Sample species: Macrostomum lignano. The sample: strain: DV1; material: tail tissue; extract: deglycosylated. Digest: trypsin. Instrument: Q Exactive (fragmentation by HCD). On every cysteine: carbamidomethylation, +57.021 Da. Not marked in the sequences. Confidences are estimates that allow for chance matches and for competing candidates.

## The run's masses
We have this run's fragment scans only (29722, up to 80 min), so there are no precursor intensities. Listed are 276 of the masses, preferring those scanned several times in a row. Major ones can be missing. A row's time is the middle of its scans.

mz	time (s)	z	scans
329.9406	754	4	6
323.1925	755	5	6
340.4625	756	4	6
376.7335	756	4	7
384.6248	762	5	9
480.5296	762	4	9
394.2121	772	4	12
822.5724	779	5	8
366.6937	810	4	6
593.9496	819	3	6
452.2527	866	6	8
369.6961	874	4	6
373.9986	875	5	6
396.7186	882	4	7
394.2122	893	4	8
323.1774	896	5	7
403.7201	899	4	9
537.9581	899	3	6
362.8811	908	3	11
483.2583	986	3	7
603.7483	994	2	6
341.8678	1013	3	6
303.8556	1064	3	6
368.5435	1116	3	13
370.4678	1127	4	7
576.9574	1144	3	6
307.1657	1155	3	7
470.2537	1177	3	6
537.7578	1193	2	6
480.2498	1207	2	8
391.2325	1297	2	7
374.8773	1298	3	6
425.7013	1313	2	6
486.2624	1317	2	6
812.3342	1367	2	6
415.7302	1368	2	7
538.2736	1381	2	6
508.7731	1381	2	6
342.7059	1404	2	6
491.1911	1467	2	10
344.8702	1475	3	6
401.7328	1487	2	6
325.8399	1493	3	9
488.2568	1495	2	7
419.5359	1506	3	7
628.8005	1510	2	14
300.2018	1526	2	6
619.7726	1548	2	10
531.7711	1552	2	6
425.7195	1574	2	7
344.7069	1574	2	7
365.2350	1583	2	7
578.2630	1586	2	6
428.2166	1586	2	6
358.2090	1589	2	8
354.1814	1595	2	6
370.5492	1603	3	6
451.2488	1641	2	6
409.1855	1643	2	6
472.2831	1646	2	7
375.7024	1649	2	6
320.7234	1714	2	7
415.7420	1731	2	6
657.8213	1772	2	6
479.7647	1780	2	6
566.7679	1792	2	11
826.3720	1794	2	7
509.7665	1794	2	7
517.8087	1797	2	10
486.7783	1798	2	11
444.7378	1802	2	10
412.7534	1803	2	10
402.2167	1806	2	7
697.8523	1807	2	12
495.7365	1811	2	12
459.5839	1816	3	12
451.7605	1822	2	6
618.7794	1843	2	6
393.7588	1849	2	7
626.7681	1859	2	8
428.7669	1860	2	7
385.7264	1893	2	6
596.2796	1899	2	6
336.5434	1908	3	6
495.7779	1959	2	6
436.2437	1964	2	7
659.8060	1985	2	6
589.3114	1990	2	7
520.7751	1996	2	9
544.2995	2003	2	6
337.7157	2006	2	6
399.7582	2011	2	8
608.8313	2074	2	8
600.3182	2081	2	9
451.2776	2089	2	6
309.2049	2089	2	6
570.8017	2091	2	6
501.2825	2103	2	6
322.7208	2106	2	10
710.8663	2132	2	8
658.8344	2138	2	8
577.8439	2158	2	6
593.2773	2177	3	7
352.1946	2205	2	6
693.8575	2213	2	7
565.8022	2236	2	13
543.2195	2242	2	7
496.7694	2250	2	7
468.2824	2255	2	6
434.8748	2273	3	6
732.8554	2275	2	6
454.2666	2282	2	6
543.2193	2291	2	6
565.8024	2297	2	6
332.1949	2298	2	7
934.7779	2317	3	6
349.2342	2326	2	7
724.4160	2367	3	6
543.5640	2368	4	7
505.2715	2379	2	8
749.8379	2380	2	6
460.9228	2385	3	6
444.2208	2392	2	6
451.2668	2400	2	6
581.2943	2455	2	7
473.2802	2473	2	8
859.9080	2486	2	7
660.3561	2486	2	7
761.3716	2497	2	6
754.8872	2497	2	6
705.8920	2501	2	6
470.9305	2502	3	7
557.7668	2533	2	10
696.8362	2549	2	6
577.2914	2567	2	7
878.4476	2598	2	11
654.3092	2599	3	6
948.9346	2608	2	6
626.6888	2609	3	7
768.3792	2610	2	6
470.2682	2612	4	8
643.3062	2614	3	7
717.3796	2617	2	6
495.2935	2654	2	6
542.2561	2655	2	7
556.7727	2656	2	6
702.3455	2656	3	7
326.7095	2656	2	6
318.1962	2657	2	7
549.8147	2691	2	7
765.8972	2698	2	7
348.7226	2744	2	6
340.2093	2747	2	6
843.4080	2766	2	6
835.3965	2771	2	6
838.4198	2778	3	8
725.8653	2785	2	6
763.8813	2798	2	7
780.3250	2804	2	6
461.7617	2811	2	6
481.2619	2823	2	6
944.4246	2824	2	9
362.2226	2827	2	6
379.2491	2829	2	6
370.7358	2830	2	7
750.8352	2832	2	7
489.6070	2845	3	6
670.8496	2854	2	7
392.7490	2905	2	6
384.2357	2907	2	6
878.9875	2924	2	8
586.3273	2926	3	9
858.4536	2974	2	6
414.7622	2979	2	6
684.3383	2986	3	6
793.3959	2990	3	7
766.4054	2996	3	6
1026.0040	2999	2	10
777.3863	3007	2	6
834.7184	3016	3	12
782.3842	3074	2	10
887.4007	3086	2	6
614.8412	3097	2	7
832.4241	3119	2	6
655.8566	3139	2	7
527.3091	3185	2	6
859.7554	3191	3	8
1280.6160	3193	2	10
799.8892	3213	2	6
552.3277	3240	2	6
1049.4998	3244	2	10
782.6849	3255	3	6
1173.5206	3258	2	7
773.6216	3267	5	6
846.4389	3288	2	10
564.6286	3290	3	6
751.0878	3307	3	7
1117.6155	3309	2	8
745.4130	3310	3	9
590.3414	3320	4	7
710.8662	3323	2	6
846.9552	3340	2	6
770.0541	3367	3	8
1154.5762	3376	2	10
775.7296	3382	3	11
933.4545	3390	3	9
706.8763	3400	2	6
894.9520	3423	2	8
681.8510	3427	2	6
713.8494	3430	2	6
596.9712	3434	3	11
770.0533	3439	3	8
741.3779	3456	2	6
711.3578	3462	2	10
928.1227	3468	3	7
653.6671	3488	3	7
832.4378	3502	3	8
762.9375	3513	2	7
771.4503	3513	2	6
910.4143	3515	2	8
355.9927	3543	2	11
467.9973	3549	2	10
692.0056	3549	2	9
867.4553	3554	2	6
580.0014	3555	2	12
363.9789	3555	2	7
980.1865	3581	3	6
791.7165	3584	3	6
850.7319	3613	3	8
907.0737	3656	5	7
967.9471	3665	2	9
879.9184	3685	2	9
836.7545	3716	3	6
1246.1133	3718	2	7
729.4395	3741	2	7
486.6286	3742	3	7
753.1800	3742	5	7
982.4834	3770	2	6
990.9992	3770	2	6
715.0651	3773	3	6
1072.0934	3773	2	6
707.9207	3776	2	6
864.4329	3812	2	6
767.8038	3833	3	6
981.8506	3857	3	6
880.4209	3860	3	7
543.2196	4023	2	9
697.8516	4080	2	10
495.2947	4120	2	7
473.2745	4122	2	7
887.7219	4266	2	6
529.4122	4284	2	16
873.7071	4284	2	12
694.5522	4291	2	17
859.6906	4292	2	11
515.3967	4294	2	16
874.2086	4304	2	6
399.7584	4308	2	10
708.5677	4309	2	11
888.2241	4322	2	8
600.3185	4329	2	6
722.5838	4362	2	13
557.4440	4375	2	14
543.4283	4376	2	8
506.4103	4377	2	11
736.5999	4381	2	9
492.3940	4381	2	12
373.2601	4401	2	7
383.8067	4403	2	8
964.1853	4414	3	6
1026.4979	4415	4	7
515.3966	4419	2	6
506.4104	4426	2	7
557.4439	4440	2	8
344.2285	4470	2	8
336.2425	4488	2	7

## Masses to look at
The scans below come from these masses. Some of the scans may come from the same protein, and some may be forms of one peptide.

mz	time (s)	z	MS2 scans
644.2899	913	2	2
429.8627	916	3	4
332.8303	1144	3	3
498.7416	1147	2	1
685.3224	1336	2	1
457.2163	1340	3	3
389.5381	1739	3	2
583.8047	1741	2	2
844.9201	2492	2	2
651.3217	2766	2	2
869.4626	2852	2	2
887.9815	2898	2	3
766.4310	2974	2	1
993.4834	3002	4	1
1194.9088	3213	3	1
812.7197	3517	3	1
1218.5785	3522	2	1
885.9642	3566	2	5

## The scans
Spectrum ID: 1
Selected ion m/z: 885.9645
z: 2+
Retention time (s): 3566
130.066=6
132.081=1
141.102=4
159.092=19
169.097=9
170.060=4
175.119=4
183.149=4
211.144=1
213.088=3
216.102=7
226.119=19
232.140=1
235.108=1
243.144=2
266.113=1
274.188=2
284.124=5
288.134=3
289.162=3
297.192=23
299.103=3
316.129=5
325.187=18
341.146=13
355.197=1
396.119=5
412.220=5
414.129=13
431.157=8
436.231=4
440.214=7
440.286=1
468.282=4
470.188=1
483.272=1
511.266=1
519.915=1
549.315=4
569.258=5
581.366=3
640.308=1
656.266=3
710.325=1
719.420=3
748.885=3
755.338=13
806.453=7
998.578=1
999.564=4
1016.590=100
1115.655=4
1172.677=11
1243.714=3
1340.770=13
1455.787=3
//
Fragment ions:
141.102,int PA-CO
159.092,W immonium
169.097,int PA
175.119,y1
183.149,int PI-CO
211.144,int PI
213.088,int DP
226.119,int PAG
232.140,y2
284.124,int DPA
288.134,a2
289.162,y3
316.129,b2
325.187,int PAGV
341.146,int DPAG
355.197,int PISG
431.157,b3
436.231,y4
468.282,int PISGI
549.315,y5
581.366,int PISGII
656.266,b6
719.420,y7
755.338,b7
806.453,y8
998.578,y10-H2O
999.564,y10-NH3
1016.590,y10
1115.655,y11
1172.677,y12
1243.714,y13
1340.770,y14
1455.787,y15
Peptide call: WEDPAGVPISGIIFGGR
Assignment confidence: 99%
Alternative assignments: nothing close
Protein: Uncharacterized protein (BOX15_Mlig007627g1, A0A267ENW8)

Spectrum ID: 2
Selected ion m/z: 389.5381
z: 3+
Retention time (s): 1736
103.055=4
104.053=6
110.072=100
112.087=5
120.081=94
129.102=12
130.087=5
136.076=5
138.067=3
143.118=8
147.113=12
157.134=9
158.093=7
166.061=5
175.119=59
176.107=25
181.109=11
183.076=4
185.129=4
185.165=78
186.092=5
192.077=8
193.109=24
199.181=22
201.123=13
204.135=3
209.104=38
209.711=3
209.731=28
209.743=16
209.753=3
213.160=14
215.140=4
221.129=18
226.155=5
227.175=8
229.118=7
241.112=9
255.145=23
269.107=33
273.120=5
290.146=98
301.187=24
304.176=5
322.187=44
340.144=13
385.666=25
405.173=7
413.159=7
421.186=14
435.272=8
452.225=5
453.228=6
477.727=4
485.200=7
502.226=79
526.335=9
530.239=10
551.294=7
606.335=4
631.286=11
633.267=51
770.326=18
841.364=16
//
Fragment ions:
104.053,M immonium
110.072,H immonium
112.087,R-NH3 immonium
157.134,int IA-CO
158.093,y1-NH3
175.119,y1
181.109,int AH-CO
185.129,int IA
185.165,a2
199.181,int II-CO
209.104,int AH
213.160,b2
227.175,int II
241.112,int HM-CO
269.107,int HM
273.120,y2-NH3
290.146,y2
322.187,int IAH
340.144,int AHM
385.666,y6++
405.173,y3
421.186,y7++
435.272,int IIAH
453.228,int IAHM
477.727,y8++
485.200,y4-NH3
502.226,y4
633.267,y5
770.326,y6
841.364,y7
Peptide call: VIIAHMPDDR
Assignment confidence: 99%
Alternative assignments: nothing close
Protein: Uncharacterized protein (BOX15_Mlig007627g1, A0A267ENW8)

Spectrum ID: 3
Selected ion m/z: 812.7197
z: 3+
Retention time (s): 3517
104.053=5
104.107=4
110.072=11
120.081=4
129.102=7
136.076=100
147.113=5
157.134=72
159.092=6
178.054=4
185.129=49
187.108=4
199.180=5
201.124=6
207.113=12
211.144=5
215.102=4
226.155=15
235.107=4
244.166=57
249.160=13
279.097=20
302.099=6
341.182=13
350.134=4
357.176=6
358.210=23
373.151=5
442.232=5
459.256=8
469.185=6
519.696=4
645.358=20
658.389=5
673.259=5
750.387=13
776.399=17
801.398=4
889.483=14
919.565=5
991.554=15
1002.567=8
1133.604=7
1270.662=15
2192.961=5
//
Fragment ions:
104.053,M immonium
110.072,H immonium
129.102,y1-H2O
136.076,Y immonium
147.113,y1
157.134,a2
159.092,W immonium
185.129,b2
187.108,int SV
201.124,int VT
207.113,int AY-CO
226.155,y2-H2O
235.107,int AY
244.166,y2
279.097,int YD
302.099,int DEG
341.182,y3-NH3
350.134,int AYD
358.210,y3
373.151,int EGW
442.232,y4-NH3
459.256,y4
469.185,int MAEH
645.358,y6
776.399,y7
801.398,y14++
889.483,y8
1002.567,y9
1133.604,y10
1270.662,y11
Peptide call: IAYDEGWMAEHMLIMSVTNPK
Assignment confidence: 99%
Alternative assignments: nothing close
Protein: Uncharacterized protein (BOX15_Mlig007627g1, A0A267ENW8)

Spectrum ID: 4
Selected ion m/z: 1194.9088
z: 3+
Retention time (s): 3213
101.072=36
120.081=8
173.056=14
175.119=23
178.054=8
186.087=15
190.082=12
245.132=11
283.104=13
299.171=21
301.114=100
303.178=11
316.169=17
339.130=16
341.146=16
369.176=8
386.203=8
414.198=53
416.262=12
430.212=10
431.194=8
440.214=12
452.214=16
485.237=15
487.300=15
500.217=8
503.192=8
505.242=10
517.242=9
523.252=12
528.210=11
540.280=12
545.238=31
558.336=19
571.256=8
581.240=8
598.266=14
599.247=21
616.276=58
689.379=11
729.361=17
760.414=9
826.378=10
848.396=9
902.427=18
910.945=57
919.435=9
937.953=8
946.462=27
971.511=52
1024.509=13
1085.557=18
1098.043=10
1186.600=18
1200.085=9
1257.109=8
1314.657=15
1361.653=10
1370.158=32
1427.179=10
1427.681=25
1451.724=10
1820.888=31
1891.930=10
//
Fragment ions:
101.072,Q immonium
120.081,F immonium
173.056,b2
175.119,y1
186.087,int GQ
245.132,int LM
283.104,b3-H2O
299.171,int GQL
301.114,b3
303.178,y2
316.169,int LMA
341.146,int NPE
386.203,a4
414.198,b4
416.262,y3
430.212,int GQLM
487.300,y4
517.242,a5
528.210,b5-NH3
545.238,b5
558.336,y5
598.266,b6-H2O
599.247,b6-NH3
616.276,b6
689.379,y6
729.361,b7
760.414,y7
826.378,b8-NH3
902.427,y17-NH3++
910.945,y17++
937.953,y18-NH3++
946.462,y18++
971.511,y9
1024.509,y20++
1085.557,y10
1098.043,y21++
1186.600,y11
1200.085,y23++
1257.109,y24++
1314.657,y12
1361.653,y26-NH3++
1370.158,y26++
1427.179,y27++
1427.681,y27++ 13C
1451.724,y13
1820.888,y17
1891.930,y18
Peptide call: DGQLMAINPENGFFGVAPGTNHQTNPNAMAALQR selected as M+1
Assignment confidence: 99%
Alternative assignments: nothing close
Protein: Uncharacterized protein (BOX15_Mlig007627g1, A0A267ENW8)

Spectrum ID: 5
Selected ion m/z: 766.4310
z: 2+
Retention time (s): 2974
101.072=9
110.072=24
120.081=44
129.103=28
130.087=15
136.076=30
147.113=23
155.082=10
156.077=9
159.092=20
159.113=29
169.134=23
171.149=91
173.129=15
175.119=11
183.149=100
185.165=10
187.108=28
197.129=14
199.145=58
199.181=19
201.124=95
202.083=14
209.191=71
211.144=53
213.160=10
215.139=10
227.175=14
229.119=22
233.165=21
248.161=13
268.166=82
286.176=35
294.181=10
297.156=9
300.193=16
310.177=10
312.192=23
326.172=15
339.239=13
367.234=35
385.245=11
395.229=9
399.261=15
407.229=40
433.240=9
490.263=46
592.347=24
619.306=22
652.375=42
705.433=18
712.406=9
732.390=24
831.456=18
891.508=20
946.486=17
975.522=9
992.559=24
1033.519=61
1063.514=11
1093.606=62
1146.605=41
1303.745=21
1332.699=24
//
Fragment ions:
129.103,y1-H2O
130.087,y1-NH3
136.076,Y immonium
147.113,y1
159.092,W immonium
201.124,a2
229.119,b2
294.181,int PIT-H2O
310.177,y2
312.192,int PIT
326.172,b3
407.229,y3
592.347,y5
652.375,y11++
705.433,y6
712.406,int PITTWL
891.508,y7
992.559,y8
1093.606,y9
1303.745,y11
Peptide call: DIPITTWLGKPYK
Assignment confidence: 99%
Alternative assignments: nothing close
Protein: Uncharacterized protein (BOX15_Mlig007627g1, A0A267ENW8)

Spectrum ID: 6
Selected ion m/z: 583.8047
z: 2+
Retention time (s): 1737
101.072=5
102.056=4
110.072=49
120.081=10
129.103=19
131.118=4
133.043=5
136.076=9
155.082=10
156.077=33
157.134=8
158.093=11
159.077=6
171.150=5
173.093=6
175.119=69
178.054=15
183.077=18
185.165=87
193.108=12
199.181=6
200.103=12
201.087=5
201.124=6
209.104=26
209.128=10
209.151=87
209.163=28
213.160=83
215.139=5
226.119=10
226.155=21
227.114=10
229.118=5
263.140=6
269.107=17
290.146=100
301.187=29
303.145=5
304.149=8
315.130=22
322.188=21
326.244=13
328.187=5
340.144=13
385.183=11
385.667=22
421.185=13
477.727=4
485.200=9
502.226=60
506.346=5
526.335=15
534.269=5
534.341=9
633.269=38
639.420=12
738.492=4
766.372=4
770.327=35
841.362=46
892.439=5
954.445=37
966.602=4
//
Same neutral mass as scan 2, in a different charge state and at about the same time. Recurring here: that scan's y2, y4, y5, y6, y6++, y7, y7++ and y8++.
Fragment ions:
110.072,H immonium
158.093,y1-NH3
175.119,y1
185.165,a2
209.104,int AH
213.160,b2
269.107,int HM
290.146,y2
322.188,int IAH
326.244,b3
340.144,int AHM
385.667,y6++
421.185,y7++
477.727,y8++
485.200,y4-NH3
502.226,y4
506.346,a5
534.269,y9++
534.341,b5
633.269,y5
770.327,y6
841.362,y7
954.445,y8
Peptide call: VIIAHMPDDR
Assignment confidence: 99%
Alternative assignments: nothing close
Protein: Uncharacterized protein (BOX15_Mlig007627g1, A0A267ENW8)

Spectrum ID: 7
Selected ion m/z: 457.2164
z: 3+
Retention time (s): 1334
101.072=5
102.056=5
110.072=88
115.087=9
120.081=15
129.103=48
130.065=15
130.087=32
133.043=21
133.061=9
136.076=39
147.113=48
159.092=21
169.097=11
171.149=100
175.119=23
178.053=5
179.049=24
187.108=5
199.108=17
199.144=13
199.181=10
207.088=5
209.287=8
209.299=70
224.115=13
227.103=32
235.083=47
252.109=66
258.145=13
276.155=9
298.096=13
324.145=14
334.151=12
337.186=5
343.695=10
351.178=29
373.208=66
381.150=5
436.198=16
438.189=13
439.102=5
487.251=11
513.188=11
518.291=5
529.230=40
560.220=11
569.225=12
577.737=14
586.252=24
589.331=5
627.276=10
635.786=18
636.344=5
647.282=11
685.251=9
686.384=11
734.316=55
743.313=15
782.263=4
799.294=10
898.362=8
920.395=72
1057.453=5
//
Fragment ions:
102.056,E immonium
110.072,H immonium
129.103,y1-H2O
130.087,y1-NH3
133.043,C(cam) immonium
147.113,y1
159.092,W immonium
171.149,a2
187.108,y3++
199.108,int PE-CO
199.144,b2
224.115,int NH-CO
227.103,int PE
252.109,int NH
258.145,y2-H2O
276.155,y2
324.145,y5++
351.178,int VNH
373.208,y3
438.189,int NHW
487.251,y4
529.230,y8++
577.737,y9-NH3++
586.252,y9++
627.276,y10-NH3++
635.786,y10++
647.282,y5
734.316,y6
920.395,y7
1057.453,y8
Peptide call: VVNHWSCNPEK
Assignment confidence: 99%
Alternative assignments: nothing close
Protein: Uncharacterized protein (BOX15_Mlig007627g1, A0A267ENW8)

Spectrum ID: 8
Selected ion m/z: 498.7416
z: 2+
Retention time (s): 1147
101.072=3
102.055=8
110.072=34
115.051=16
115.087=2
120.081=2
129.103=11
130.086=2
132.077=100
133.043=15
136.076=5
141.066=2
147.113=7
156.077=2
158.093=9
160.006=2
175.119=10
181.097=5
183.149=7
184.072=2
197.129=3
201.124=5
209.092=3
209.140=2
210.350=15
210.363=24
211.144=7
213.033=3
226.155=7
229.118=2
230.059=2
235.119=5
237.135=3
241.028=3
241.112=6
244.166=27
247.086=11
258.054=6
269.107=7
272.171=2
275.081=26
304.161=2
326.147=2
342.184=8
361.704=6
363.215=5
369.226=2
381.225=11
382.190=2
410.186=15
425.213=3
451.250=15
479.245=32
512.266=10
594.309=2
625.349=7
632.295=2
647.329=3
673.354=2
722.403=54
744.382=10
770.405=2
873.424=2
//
Fragment ions:
110.072,H immonium
129.103,y1-H2O
130.086,y1-NH3
133.043,C(cam) immonium
147.113,y1
226.155,y2-H2O
244.166,y2
247.086,a2
258.054,b2-NH3
275.081,b2
342.184,int PIM
361.704,y6++
363.215,y3-H2O
381.225,y3
382.190,int IMH
479.245,int PIMH
512.266,y4
625.349,y5
722.403,y6
Peptide call: NCPIMHPK
Assignment confidence: 99%
Alternative assignments: nothing close
Protein: Uncharacterized protein (BOX15_Mlig007627g1, A0A267ENW8)

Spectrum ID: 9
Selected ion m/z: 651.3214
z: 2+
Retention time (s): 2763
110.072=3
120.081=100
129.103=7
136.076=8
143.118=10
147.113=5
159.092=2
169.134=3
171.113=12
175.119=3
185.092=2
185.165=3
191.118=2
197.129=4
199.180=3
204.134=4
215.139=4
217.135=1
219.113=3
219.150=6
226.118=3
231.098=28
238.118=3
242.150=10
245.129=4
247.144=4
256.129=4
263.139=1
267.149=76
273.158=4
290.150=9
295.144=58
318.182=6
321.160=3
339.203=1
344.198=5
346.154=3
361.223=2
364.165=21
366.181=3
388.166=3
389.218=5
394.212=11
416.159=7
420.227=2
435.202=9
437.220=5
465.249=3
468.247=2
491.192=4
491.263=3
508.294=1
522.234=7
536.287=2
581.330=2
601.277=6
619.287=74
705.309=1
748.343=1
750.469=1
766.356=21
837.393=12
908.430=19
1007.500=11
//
Fragment ions:
120.081,F immonium
129.103,y1-H2O
143.118,int VA-CO
147.113,y1
171.113,int VA
185.092,int PS
191.118,int AF-CO
204.134,y2
217.135,int FP-CO
219.113,int AF
219.150,int FV-CO
238.118,int PSA-H2O
242.150,int VAA
245.129,int FP
247.144,int FV
256.129,int PSA
267.149,a2
290.150,int AAF
295.144,b2
318.182,int FVA
346.154,y3-H2O
364.165,y3
389.218,int FVAA
394.212,b3
416.159,int PSAC
435.202,y4
465.249,b4
508.294,a5
522.234,y5
536.287,b5
601.277,y6-H2O
619.287,y6
748.343,y7-H2O
766.356,y7
837.393,y8
908.430,y9
1007.500,y10
Peptide call: FFVAAFPSACGK
Assignment confidence: 99%
Alternative assignments: nothing close
Protein: Uncharacterized protein (BOX15_Mlig007627g1, A0A267ENW8)

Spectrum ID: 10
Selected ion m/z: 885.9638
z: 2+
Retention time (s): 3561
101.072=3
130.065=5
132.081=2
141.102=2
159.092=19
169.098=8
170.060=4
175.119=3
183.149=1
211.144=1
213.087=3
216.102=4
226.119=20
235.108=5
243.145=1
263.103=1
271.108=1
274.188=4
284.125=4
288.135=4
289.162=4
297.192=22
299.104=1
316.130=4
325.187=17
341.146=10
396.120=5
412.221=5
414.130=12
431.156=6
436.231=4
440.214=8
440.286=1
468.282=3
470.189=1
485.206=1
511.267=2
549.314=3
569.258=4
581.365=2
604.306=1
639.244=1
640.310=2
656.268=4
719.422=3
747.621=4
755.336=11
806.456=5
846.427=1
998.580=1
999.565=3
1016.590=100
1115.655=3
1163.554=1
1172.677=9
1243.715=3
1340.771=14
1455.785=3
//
Same precursor as scan 1 and at about the same time. The peaks in common include scan 1's y7, y8, y10, y11, y12, y13, y14 and y15.
Fragment ions:
141.102,int PA-CO
159.092,W immonium
169.098,int PA
175.119,y1
183.149,int PI-CO
211.144,int PI
213.087,int DP
226.119,int PAG
284.125,int DPA
288.135,a2
289.162,y3
316.130,b2
325.187,int PAGV
341.146,int DPAG
431.156,b3
436.231,y4
468.282,int PISGI
549.314,y5
581.365,int PISGII
656.268,b6
719.422,y7
755.336,b7
806.456,y8
998.580,y10-H2O
999.565,y10-NH3
1016.590,y10
1115.655,y11
1172.677,y12
1243.715,y13
1340.771,y14
1455.785,y15
Peptide call: WEDPAGVPISGIIFGGR
Assignment confidence: 99%
Alternative assignments: nothing close
Protein: Uncharacterized protein (BOX15_Mlig007627g1, A0A267ENW8)

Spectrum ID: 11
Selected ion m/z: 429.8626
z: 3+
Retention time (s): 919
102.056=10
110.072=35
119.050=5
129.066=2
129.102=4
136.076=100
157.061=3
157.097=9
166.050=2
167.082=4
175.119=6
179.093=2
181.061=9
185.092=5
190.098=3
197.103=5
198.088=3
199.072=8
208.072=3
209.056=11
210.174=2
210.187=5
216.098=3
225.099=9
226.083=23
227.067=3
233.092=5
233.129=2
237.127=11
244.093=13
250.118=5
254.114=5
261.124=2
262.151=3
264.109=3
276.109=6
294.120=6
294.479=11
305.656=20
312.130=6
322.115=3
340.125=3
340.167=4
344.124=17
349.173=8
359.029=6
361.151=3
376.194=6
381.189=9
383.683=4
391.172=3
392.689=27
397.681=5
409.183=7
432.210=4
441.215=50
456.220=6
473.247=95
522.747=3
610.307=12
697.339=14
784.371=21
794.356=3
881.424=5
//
Fragment ions:
102.056,a1
110.072,H immonium
136.076,Y immonium
157.097,int PS-CO
167.082,int PS-H2O
175.119,y1
185.092,int PS
197.103,int SH-CO
216.098,a2
225.099,int SH
226.083,b2-H2O
227.067,b2-NH3
233.129,int YP-CO
237.127,y4++
244.093,b2
261.124,int YP
262.151,y2
294.120,int SSH-H2O
294.479,y8+++
305.656,y5++
312.130,int SSH
340.167,y6-H2O++
349.173,y6++
376.194,y3
383.683,y7-H2O++
392.689,y7++
409.183,int PSSH
432.210,y8-H2O++
441.215,y8++
456.220,y4-NH3
473.247,y4
522.747,y9++
610.307,y5
697.339,y6
784.371,y7
881.424,y8
Peptide call: ENYPSSHPNSR
Assignment confidence: 99%
Alternative assignments: nothing close
Protein: Uncharacterized protein (BOX15_Mlig007627g1, A0A267ENW8)

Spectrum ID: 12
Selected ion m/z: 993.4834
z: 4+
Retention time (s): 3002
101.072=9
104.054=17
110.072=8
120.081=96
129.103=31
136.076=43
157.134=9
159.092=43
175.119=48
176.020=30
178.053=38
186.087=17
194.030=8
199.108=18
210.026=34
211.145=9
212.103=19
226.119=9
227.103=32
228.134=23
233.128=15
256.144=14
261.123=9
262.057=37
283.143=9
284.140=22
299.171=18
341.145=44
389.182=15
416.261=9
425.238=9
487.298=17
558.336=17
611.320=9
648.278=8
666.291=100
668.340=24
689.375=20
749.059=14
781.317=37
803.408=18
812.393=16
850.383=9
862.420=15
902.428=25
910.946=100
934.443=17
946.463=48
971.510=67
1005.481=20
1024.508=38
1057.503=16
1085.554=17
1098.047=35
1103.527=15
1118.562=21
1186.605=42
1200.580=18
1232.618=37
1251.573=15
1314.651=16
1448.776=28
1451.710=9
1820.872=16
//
Fragment ions:
101.072,Q immonium
104.054,M immonium
110.072,H immonium
120.081,F immonium
175.119,y1
186.087,int GQ
199.108,int PE-CO
212.103,int NP
226.119,int APG
227.103,int PE
228.134,int IN
283.143,int PNA
299.171,int GQL
341.145,int NPE
416.261,y3
487.298,y4
558.336,y5
689.375,y6
803.408,b7
862.420,y16++
902.428,y17-NH3++
910.946,y17++
934.443,b8
946.463,y18++
971.510,y9
1005.481,b9
1024.508,y20++
1085.554,y10
1098.047,y21++
1118.562,b10
1186.605,y11
1232.618,b11
1314.651,y12
1451.710,y13
1820.872,y17
Peptide call: FNKDGQLMAINPENGFFGVAPGTNHQTNPNAMAALQR
Assignment confidence: 99%
Alternative assignments: nothing close
Protein: Uncharacterized protein (BOX15_Mlig007627g1, A0A267ENW8)

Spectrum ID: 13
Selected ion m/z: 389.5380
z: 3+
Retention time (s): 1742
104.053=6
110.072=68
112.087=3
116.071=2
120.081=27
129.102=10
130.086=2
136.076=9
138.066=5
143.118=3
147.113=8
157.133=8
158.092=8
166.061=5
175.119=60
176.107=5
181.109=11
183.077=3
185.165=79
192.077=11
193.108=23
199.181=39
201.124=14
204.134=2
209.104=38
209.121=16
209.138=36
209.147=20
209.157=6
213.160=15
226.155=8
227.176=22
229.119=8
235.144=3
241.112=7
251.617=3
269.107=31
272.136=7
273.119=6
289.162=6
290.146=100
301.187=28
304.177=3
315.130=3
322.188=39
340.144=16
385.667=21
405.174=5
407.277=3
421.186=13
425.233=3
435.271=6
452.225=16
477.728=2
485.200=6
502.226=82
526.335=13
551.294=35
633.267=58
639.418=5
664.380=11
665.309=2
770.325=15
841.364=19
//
Same precursor as scan 2 and at about the same time. The peaks in common include that scan's y3, y4, y5, y6, y6++, y7, y7++ and y8++.
Fragment ions:
104.053,M immonium
110.072,H immonium
112.087,R-NH3 immonium
158.092,y1-NH3
175.119,y1
181.109,int AH-CO
185.165,a2
199.181,int II-CO
209.104,int AH
213.160,b2
227.176,int II
241.112,int HM-CO
251.617,y4++
269.107,int HM
272.136,y2-H2O
273.119,y2-NH3
290.146,y2
322.188,int IAH
340.144,int AHM
385.667,y6++
405.174,y3
421.186,y7++
435.271,int IIAH
477.728,y8++
485.200,y4-NH3
502.226,y4
633.267,y5
770.325,y6
841.364,y7
Peptide call: VIIAHMPDDR
Assignment confidence: 99%
Alternative assignments: nothing close
Protein: Uncharacterized protein (BOX15_Mlig007627g1, A0A267ENW8)

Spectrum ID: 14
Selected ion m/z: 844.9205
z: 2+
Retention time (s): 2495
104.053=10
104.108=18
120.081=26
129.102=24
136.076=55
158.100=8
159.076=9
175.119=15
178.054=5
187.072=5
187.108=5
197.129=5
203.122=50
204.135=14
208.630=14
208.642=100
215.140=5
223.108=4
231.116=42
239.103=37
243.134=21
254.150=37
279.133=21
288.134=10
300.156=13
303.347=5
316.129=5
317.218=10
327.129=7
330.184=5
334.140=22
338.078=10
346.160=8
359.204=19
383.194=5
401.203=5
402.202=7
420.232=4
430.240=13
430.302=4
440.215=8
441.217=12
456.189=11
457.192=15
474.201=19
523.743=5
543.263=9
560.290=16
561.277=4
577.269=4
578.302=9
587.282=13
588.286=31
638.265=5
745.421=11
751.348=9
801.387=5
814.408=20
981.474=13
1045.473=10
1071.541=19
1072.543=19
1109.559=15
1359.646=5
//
Fragment ions:
104.053,M immonium
129.102,y1-H2O
136.076,Y immonium
187.108,y2-NH3
203.122,a2
204.135,y2
231.116,b2
317.218,y3
330.184,b3
430.302,y4
745.421,y8
1109.559,y12
1359.646,y14
Peptide call: MVVSYGSGYGGNSLLGK
Assignment confidence: 90%
Alternative assignments: nothing close
Protein: Uncharacterized protein (BOX15_Mlig007627g1, A0A267ENW8)

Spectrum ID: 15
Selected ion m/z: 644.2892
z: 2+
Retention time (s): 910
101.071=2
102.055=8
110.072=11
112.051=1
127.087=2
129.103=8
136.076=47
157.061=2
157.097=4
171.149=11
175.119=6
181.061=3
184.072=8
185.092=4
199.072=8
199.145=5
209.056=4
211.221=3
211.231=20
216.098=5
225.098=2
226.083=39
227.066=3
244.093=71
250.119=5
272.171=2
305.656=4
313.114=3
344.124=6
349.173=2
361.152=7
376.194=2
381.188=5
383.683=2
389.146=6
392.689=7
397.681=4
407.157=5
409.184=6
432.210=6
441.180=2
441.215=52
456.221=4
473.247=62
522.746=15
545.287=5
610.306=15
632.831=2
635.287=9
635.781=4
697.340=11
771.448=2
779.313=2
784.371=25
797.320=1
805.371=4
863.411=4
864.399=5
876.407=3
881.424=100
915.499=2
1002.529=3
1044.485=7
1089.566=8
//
Same neutral mass as scan 11, at another charge and at about the same time. The peaks in common include scan 11's y5++, y6, y6++, y7, y7++, y8, y8++ and y9++.
Fragment ions:
102.055,a1
110.072,H immonium
136.076,Y immonium
157.097,int PS-CO
175.119,y1
185.092,int PS
216.098,a2
225.098,int SH
226.083,b2-H2O
227.066,b2-NH3
244.093,b2
305.656,y5++
349.173,y6++
376.194,y3
383.683,y7-H2O++
389.146,b3-H2O
392.689,y7++
407.157,b3
409.184,int PSSH
432.210,y8-H2O++
441.215,y8++
456.221,y4-NH3
473.247,y4
522.746,y9++
610.306,y5
635.287,precursor-H2O++
635.781,precursor-NH3++
697.340,y6
784.371,y7
797.320,b7-H2O
863.411,y8-H2O
864.399,y8-NH3
881.424,y8
1044.485,y9
Peptide call: ENYPSSHPNSR
Assignment confidence: 99%
Alternative assignments: nothing close
Protein: Uncharacterized protein (BOX15_Mlig007627g1, A0A267ENW8)

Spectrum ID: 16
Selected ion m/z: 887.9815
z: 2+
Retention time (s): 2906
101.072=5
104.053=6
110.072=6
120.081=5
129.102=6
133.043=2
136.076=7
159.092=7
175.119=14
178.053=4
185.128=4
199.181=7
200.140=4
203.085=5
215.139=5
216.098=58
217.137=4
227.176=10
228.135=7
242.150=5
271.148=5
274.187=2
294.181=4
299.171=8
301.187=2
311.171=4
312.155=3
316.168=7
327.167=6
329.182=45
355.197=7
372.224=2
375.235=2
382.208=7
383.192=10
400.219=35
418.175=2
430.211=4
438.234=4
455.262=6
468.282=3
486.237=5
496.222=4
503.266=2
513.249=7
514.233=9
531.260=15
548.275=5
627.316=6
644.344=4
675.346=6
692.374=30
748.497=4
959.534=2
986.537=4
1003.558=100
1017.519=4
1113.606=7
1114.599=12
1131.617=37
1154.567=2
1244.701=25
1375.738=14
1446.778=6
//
Fragment ions:
101.072,Q immonium
104.053,M immonium
136.076,Y immonium
175.119,y1
185.128,int LA
200.140,int NL-CO
203.085,int AM
215.139,int TL
216.098,b2
228.135,int NL
242.150,int IQ
274.187,y2
299.171,int NLA
301.187,a3
311.171,b3-H2O
312.155,b3-NH3
316.168,int LAM
327.167,int QPT
329.182,b3
372.224,a4
375.235,y3
382.208,b4-H2O
383.192,b4-NH3
400.219,b4
430.211,int NLAM
503.266,a5
513.249,b5-H2O
514.233,b5-NH3
531.260,b5
627.316,b6-NH3
644.344,b6
675.346,y6-NH3
692.374,y6
986.537,y9-NH3
1003.558,y9
1113.606,y10-H2O
1114.599,y10-NH3
1131.617,y10
1244.701,y11
1375.738,y12
1446.778,y13
Peptide call: TNLAMIQPTLPGYTVR
Assignment confidence: 99%
Alternative assignments: nothing close
Protein: Uncharacterized protein (BOX15_Mlig007627g1, A0A267ENW8)

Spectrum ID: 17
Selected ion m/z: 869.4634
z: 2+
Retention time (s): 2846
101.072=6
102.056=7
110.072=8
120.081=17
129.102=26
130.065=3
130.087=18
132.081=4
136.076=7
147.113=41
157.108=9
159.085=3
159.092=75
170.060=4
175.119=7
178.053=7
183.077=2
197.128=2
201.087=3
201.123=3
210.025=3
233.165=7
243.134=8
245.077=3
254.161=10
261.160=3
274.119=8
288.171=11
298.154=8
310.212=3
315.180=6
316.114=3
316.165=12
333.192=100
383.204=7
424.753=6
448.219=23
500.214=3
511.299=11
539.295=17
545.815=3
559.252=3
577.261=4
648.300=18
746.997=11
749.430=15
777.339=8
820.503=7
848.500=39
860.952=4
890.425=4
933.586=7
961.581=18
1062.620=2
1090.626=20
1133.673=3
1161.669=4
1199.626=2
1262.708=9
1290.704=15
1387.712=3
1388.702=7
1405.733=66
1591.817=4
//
Fragment ions:
102.056,E immonium
129.102,y1-H2O
130.087,y1-NH3
147.113,y1
159.092,W immonium
183.077,int EA-H2O
197.128,int VP
201.087,int EA
243.134,int IE
245.077,int ED
254.161,b2
310.212,int VPL
315.180,y2-H2O
316.114,int AED
316.165,y2-NH3
333.192,y2
383.204,b3
424.753,b8++
448.219,y3
511.299,a5
539.295,b5
545.815,b10++
559.252,y4-H2O
577.261,y4
648.300,y5
749.430,b7
777.339,y6
820.503,a8
848.500,b8
860.952,precursor-NH3++
890.425,y7
933.586,a9
961.581,b9
1090.626,b10
1133.673,a11
1161.669,b11
1199.626,y10
1262.708,a12
1290.704,b12
1387.712,b13-H2O
1388.702,b13-NH3
1405.733,b13
1591.817,b14
Peptide call: RPEGVPLVIEAEDWK
Assignment confidence: 99%
Alternative assignments: nothing close
Protein: Uncharacterized protein (BOX15_Mlig007627g1, A0A267ENW8)

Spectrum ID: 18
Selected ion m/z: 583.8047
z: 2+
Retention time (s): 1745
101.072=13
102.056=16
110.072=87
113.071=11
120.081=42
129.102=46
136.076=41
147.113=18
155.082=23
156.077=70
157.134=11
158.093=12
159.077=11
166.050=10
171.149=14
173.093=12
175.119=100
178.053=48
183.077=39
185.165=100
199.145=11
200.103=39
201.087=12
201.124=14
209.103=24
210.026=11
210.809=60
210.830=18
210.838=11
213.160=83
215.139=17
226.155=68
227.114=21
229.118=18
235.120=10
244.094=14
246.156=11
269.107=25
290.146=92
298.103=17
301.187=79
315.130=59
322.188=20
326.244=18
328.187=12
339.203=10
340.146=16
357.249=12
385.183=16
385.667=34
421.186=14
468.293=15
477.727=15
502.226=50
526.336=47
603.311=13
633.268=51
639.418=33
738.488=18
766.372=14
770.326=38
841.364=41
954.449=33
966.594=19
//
Same precursor as scan 6 and at about the same time. The peaks in common include scan 6's y4, y5, y6, y6++, y7, y7++, y8 and y8++.
Fragment ions:
110.072,H immonium
158.093,y1-NH3
175.119,y1
185.165,a2
213.160,b2
290.146,y2
322.188,int IAH
326.244,b3
340.146,int AHM
385.667,y6++
421.186,y7++
477.727,y8++
502.226,y4
633.268,y5
770.326,y6
841.364,y7
954.449,y8
Peptide call: VIIAHMPDDR
Assignment confidence: 99%
Alternative assignments: nothing close
Protein: Uncharacterized protein (BOX15_Mlig007627g1, A0A267ENW8)

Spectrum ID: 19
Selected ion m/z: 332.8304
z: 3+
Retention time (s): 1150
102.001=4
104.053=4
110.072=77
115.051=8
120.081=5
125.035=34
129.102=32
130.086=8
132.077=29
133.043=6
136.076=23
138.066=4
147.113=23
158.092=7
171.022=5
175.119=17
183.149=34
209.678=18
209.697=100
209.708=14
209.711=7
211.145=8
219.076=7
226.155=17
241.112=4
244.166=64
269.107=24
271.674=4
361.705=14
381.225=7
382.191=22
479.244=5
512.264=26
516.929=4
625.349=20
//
Same neutral mass as scan 8, at another charge and at about the same time. The peaks in common include scan 8's y1, y2, y3, y4, y5 and y6++.
Fragment ions:
104.053,M immonium
110.072,H immonium
129.102,y1-H2O
130.086,y1-NH3
133.043,C(cam) immonium
147.113,y1
226.155,y2-H2O
244.166,y2
361.705,y6++
381.225,y3
382.191,int IMH
479.244,int PIMH
512.264,y4
625.349,y5
Peptide call: NCPIMHPK
Assignment confidence: 99%
Alternative assignments: nothing close
Protein: Uncharacterized protein (BOX15_Mlig007627g1, A0A267ENW8)

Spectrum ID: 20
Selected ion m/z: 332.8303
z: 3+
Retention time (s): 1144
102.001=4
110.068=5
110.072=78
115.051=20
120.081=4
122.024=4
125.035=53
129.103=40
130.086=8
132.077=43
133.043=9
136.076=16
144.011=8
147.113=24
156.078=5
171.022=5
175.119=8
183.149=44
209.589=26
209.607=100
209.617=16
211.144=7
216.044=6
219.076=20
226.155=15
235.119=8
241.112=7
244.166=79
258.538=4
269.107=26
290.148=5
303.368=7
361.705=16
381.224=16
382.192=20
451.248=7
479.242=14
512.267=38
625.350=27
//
The same precursor as scan 19 and at about the same time. Shared peaks include scan 19's y1, y2, y3, y4, y5 and y6++.
Fragment ions:
110.072,H immonium
129.103,y1-H2O
130.086,y1-NH3
133.043,C(cam) immonium
147.113,y1
226.155,y2-H2O
244.166,y2
361.705,y6++
381.224,y3
382.192,int IMH
479.242,int PIMH
512.267,y4
625.350,y5
Peptide call: NCPIMHPK
Assignment confidence: 99%
Alternative assignments: nothing close
Protein: Uncharacterized protein (BOX15_Mlig007627g1, A0A267ENW8)

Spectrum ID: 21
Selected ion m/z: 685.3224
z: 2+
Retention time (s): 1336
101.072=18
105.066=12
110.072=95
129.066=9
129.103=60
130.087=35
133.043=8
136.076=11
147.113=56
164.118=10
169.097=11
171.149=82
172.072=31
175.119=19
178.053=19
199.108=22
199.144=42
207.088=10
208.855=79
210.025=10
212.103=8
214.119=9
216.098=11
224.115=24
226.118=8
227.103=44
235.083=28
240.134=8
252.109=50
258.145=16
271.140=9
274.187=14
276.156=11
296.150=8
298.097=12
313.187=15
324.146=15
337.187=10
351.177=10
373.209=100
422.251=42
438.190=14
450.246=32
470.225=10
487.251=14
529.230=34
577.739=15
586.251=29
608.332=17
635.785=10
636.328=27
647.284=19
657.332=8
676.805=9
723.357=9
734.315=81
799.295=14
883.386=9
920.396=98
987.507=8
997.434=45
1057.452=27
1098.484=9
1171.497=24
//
Same neutral mass as scan 7, at another charge and at about the same time. Recurring here: scan 7's y5, y5++, y6, y7, y8, y8++, y9++ and y10++.
Fragment ions:
110.072,H immonium
129.103,y1-H2O
130.087,y1-NH3
133.043,C(cam) immonium
147.113,y1
171.149,a2
199.108,int PE-CO
199.144,b2
212.103,int NP
214.119,int VN
224.115,int NH-CO
227.103,int PE
252.109,int NH
258.145,y2-H2O
276.156,y2
313.187,b3
324.146,y5++
351.177,int VNH
373.209,y3
422.251,a4
438.190,int NHW
450.246,b4
470.225,y4-NH3
487.251,y4
529.230,y8++
577.739,y9-NH3++
586.251,y9++
608.332,a5
635.785,y10++
636.328,b5
647.284,y5
676.805,precursor-NH3++
723.357,b6
734.315,y6
883.386,b7
920.396,y7
997.434,b8
1057.452,y8
1171.497,y9
Peptide call: VVNHWSCNPEK
Assignment confidence: 99%
Alternative assignments: nothing close
Protein: Uncharacterized protein (BOX15_Mlig007627g1, A0A267ENW8)

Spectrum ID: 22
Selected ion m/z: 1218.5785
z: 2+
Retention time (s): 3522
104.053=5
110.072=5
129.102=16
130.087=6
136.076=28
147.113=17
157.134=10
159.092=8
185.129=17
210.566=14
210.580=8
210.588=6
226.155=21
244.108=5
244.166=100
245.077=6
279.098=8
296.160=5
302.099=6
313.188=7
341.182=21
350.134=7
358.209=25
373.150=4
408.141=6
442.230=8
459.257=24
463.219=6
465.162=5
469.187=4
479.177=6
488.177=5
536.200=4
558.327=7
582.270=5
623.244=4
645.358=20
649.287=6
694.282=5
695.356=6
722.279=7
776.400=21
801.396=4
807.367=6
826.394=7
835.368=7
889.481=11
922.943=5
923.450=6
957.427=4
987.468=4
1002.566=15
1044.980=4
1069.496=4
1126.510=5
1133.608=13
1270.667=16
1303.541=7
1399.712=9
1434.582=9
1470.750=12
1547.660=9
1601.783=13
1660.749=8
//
Same neutral mass as scan 3, at another charge and at about the same time. Shared peaks include scan 3's y4, y6, y7, y8, y9, y10, y11 and y14++.
Fragment ions:
104.053,M immonium
110.072,H immonium
129.102,y1-H2O
130.087,y1-NH3
136.076,Y immonium
147.113,y1
157.134,a2
159.092,W immonium
185.129,b2
226.155,y2-H2O
244.108,int GW
244.166,y2
245.077,int DE
279.098,int YD
302.099,int DEG
341.182,y3-NH3
350.134,int AYD
358.209,y3
373.150,int EGW
408.141,int YDE
442.230,y4-NH3
459.257,y4
463.219,b4
465.162,int YDEG
469.187,int MAEH
479.177,int AYDE
488.177,int DEGW
558.327,y5
645.358,y6
649.287,b6
776.400,y7
801.396,y14++
807.367,a7
835.368,b7
889.481,y8
922.943,y16++
923.450,y16++ 13C
987.468,y17++
1002.566,y9
1044.980,y18++
1126.510,y19++
1133.608,y10
1270.667,y11
1303.541,b11
1399.712,y12
1434.582,b12
1470.750,y13
1547.660,b13
1601.783,y14
1660.749,b14
Peptide call: IAYDEGWMAEHMLIMSVTNPK
Assignment confidence: 99%
Alternative assignments: nothing close
Protein: Uncharacterized protein (BOX15_Mlig007627g1, A0A267ENW8)

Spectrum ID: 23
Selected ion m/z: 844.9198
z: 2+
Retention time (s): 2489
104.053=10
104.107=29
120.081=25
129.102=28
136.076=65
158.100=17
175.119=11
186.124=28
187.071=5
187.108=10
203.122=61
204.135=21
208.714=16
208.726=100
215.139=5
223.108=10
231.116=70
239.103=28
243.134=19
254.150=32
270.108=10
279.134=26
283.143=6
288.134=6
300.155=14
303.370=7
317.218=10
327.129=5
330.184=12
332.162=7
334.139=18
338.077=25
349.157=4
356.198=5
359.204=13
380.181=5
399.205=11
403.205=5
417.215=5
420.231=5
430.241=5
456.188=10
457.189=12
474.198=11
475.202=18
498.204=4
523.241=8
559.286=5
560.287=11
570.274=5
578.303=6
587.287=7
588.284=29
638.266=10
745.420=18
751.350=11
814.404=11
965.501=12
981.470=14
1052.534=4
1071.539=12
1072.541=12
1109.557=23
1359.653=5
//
The same precursor as scan 14 and at about the same time. Recurring here: scan 14's b2, b3, y2, y3, y8, y12 and y14.
Fragment ions:
104.053,M immonium
129.102,y1-H2O
136.076,Y immonium
186.124,y2-H2O
187.108,y2-NH3
203.122,a2
204.135,y2
231.116,b2
317.218,y3
330.184,b3
399.205,b4-H2O
417.215,b4
745.420,y8
965.501,y10
1052.534,y11
1109.557,y12
1359.653,y14
Peptide call: MVVSYGSGYGGNSLLGK
Assignment confidence: 99%
Alternative assignments: nothing close
Protein: Uncharacterized protein (BOX15_Mlig007627g1, A0A267ENW8)

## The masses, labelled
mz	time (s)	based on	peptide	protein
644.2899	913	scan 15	ENYPSSHPNSR	Uncharacterized protein (A0A267ENW8)
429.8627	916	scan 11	ENYPSSHPNSR	Uncharacterized protein (A0A267ENW8)
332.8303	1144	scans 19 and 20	NCPIMHPK	Uncharacterized protein (A0A267ENW8)
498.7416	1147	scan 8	NCPIMHPK	Uncharacterized protein (A0A267ENW8)
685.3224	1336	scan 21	VVNHWSCNPEK	Uncharacterized protein (A0A267ENW8)
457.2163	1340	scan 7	VVNHWSCNPEK	Uncharacterized protein (A0A267ENW8)
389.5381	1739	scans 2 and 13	VIIAHMPDDR	Uncharacterized protein (A0A267ENW8)
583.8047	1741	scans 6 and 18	VIIAHMPDDR	Uncharacterized protein (A0A267ENW8)
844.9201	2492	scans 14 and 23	MVVSYGSGYGGNSLLGK	Uncharacterized protein (A0A267ENW8)
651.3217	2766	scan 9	FFVAAFPSACGK	Uncharacterized protein (A0A267ENW8)
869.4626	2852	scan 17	RPEGVPLVIEAEDWK	Uncharacterized protein (A0A267ENW8)
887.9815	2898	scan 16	TNLAMIQPTLPGYTVR	Uncharacterized protein (A0A267ENW8)
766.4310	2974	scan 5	DIPITTWLGKPYK	Uncharacterized protein (A0A267ENW8)
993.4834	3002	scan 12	FNKDGQLMAINPENGFFGVAPGTNHQTNPNAMAALQR	Uncharacterized protein (A0A267ENW8)
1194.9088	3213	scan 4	DGQLMAINPENGFFGVAPGTNHQTNPNAMAALQR selected as M+1	Uncharacterized protein (A0A267ENW8)
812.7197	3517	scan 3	IAYDEGWMAEHMLIMSVTNPK	Uncharacterized protein (A0A267ENW8)
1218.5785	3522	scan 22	IAYDEGWMAEHMLIMSVTNPK	Uncharacterized protein (A0A267ENW8)
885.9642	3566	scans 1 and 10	WEDPAGVPISGIIFGGR	Uncharacterized protein (A0A267ENW8)

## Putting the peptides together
- Scans 1, 2, 3, 4, 5, 6, 7, 8, 9, 10, 11, 12, 13, 14, 15, 16, 17, 18, 19, 20, 21, 22 and 23: 13 peptides of Uncharacterized protein (BOX15_Mlig007627g1, A0A267ENW8). These scans cover residues 216-253, 264-284, 289-316, 327-363, 390-402, 407-417 and 424-463 of its 633 residues.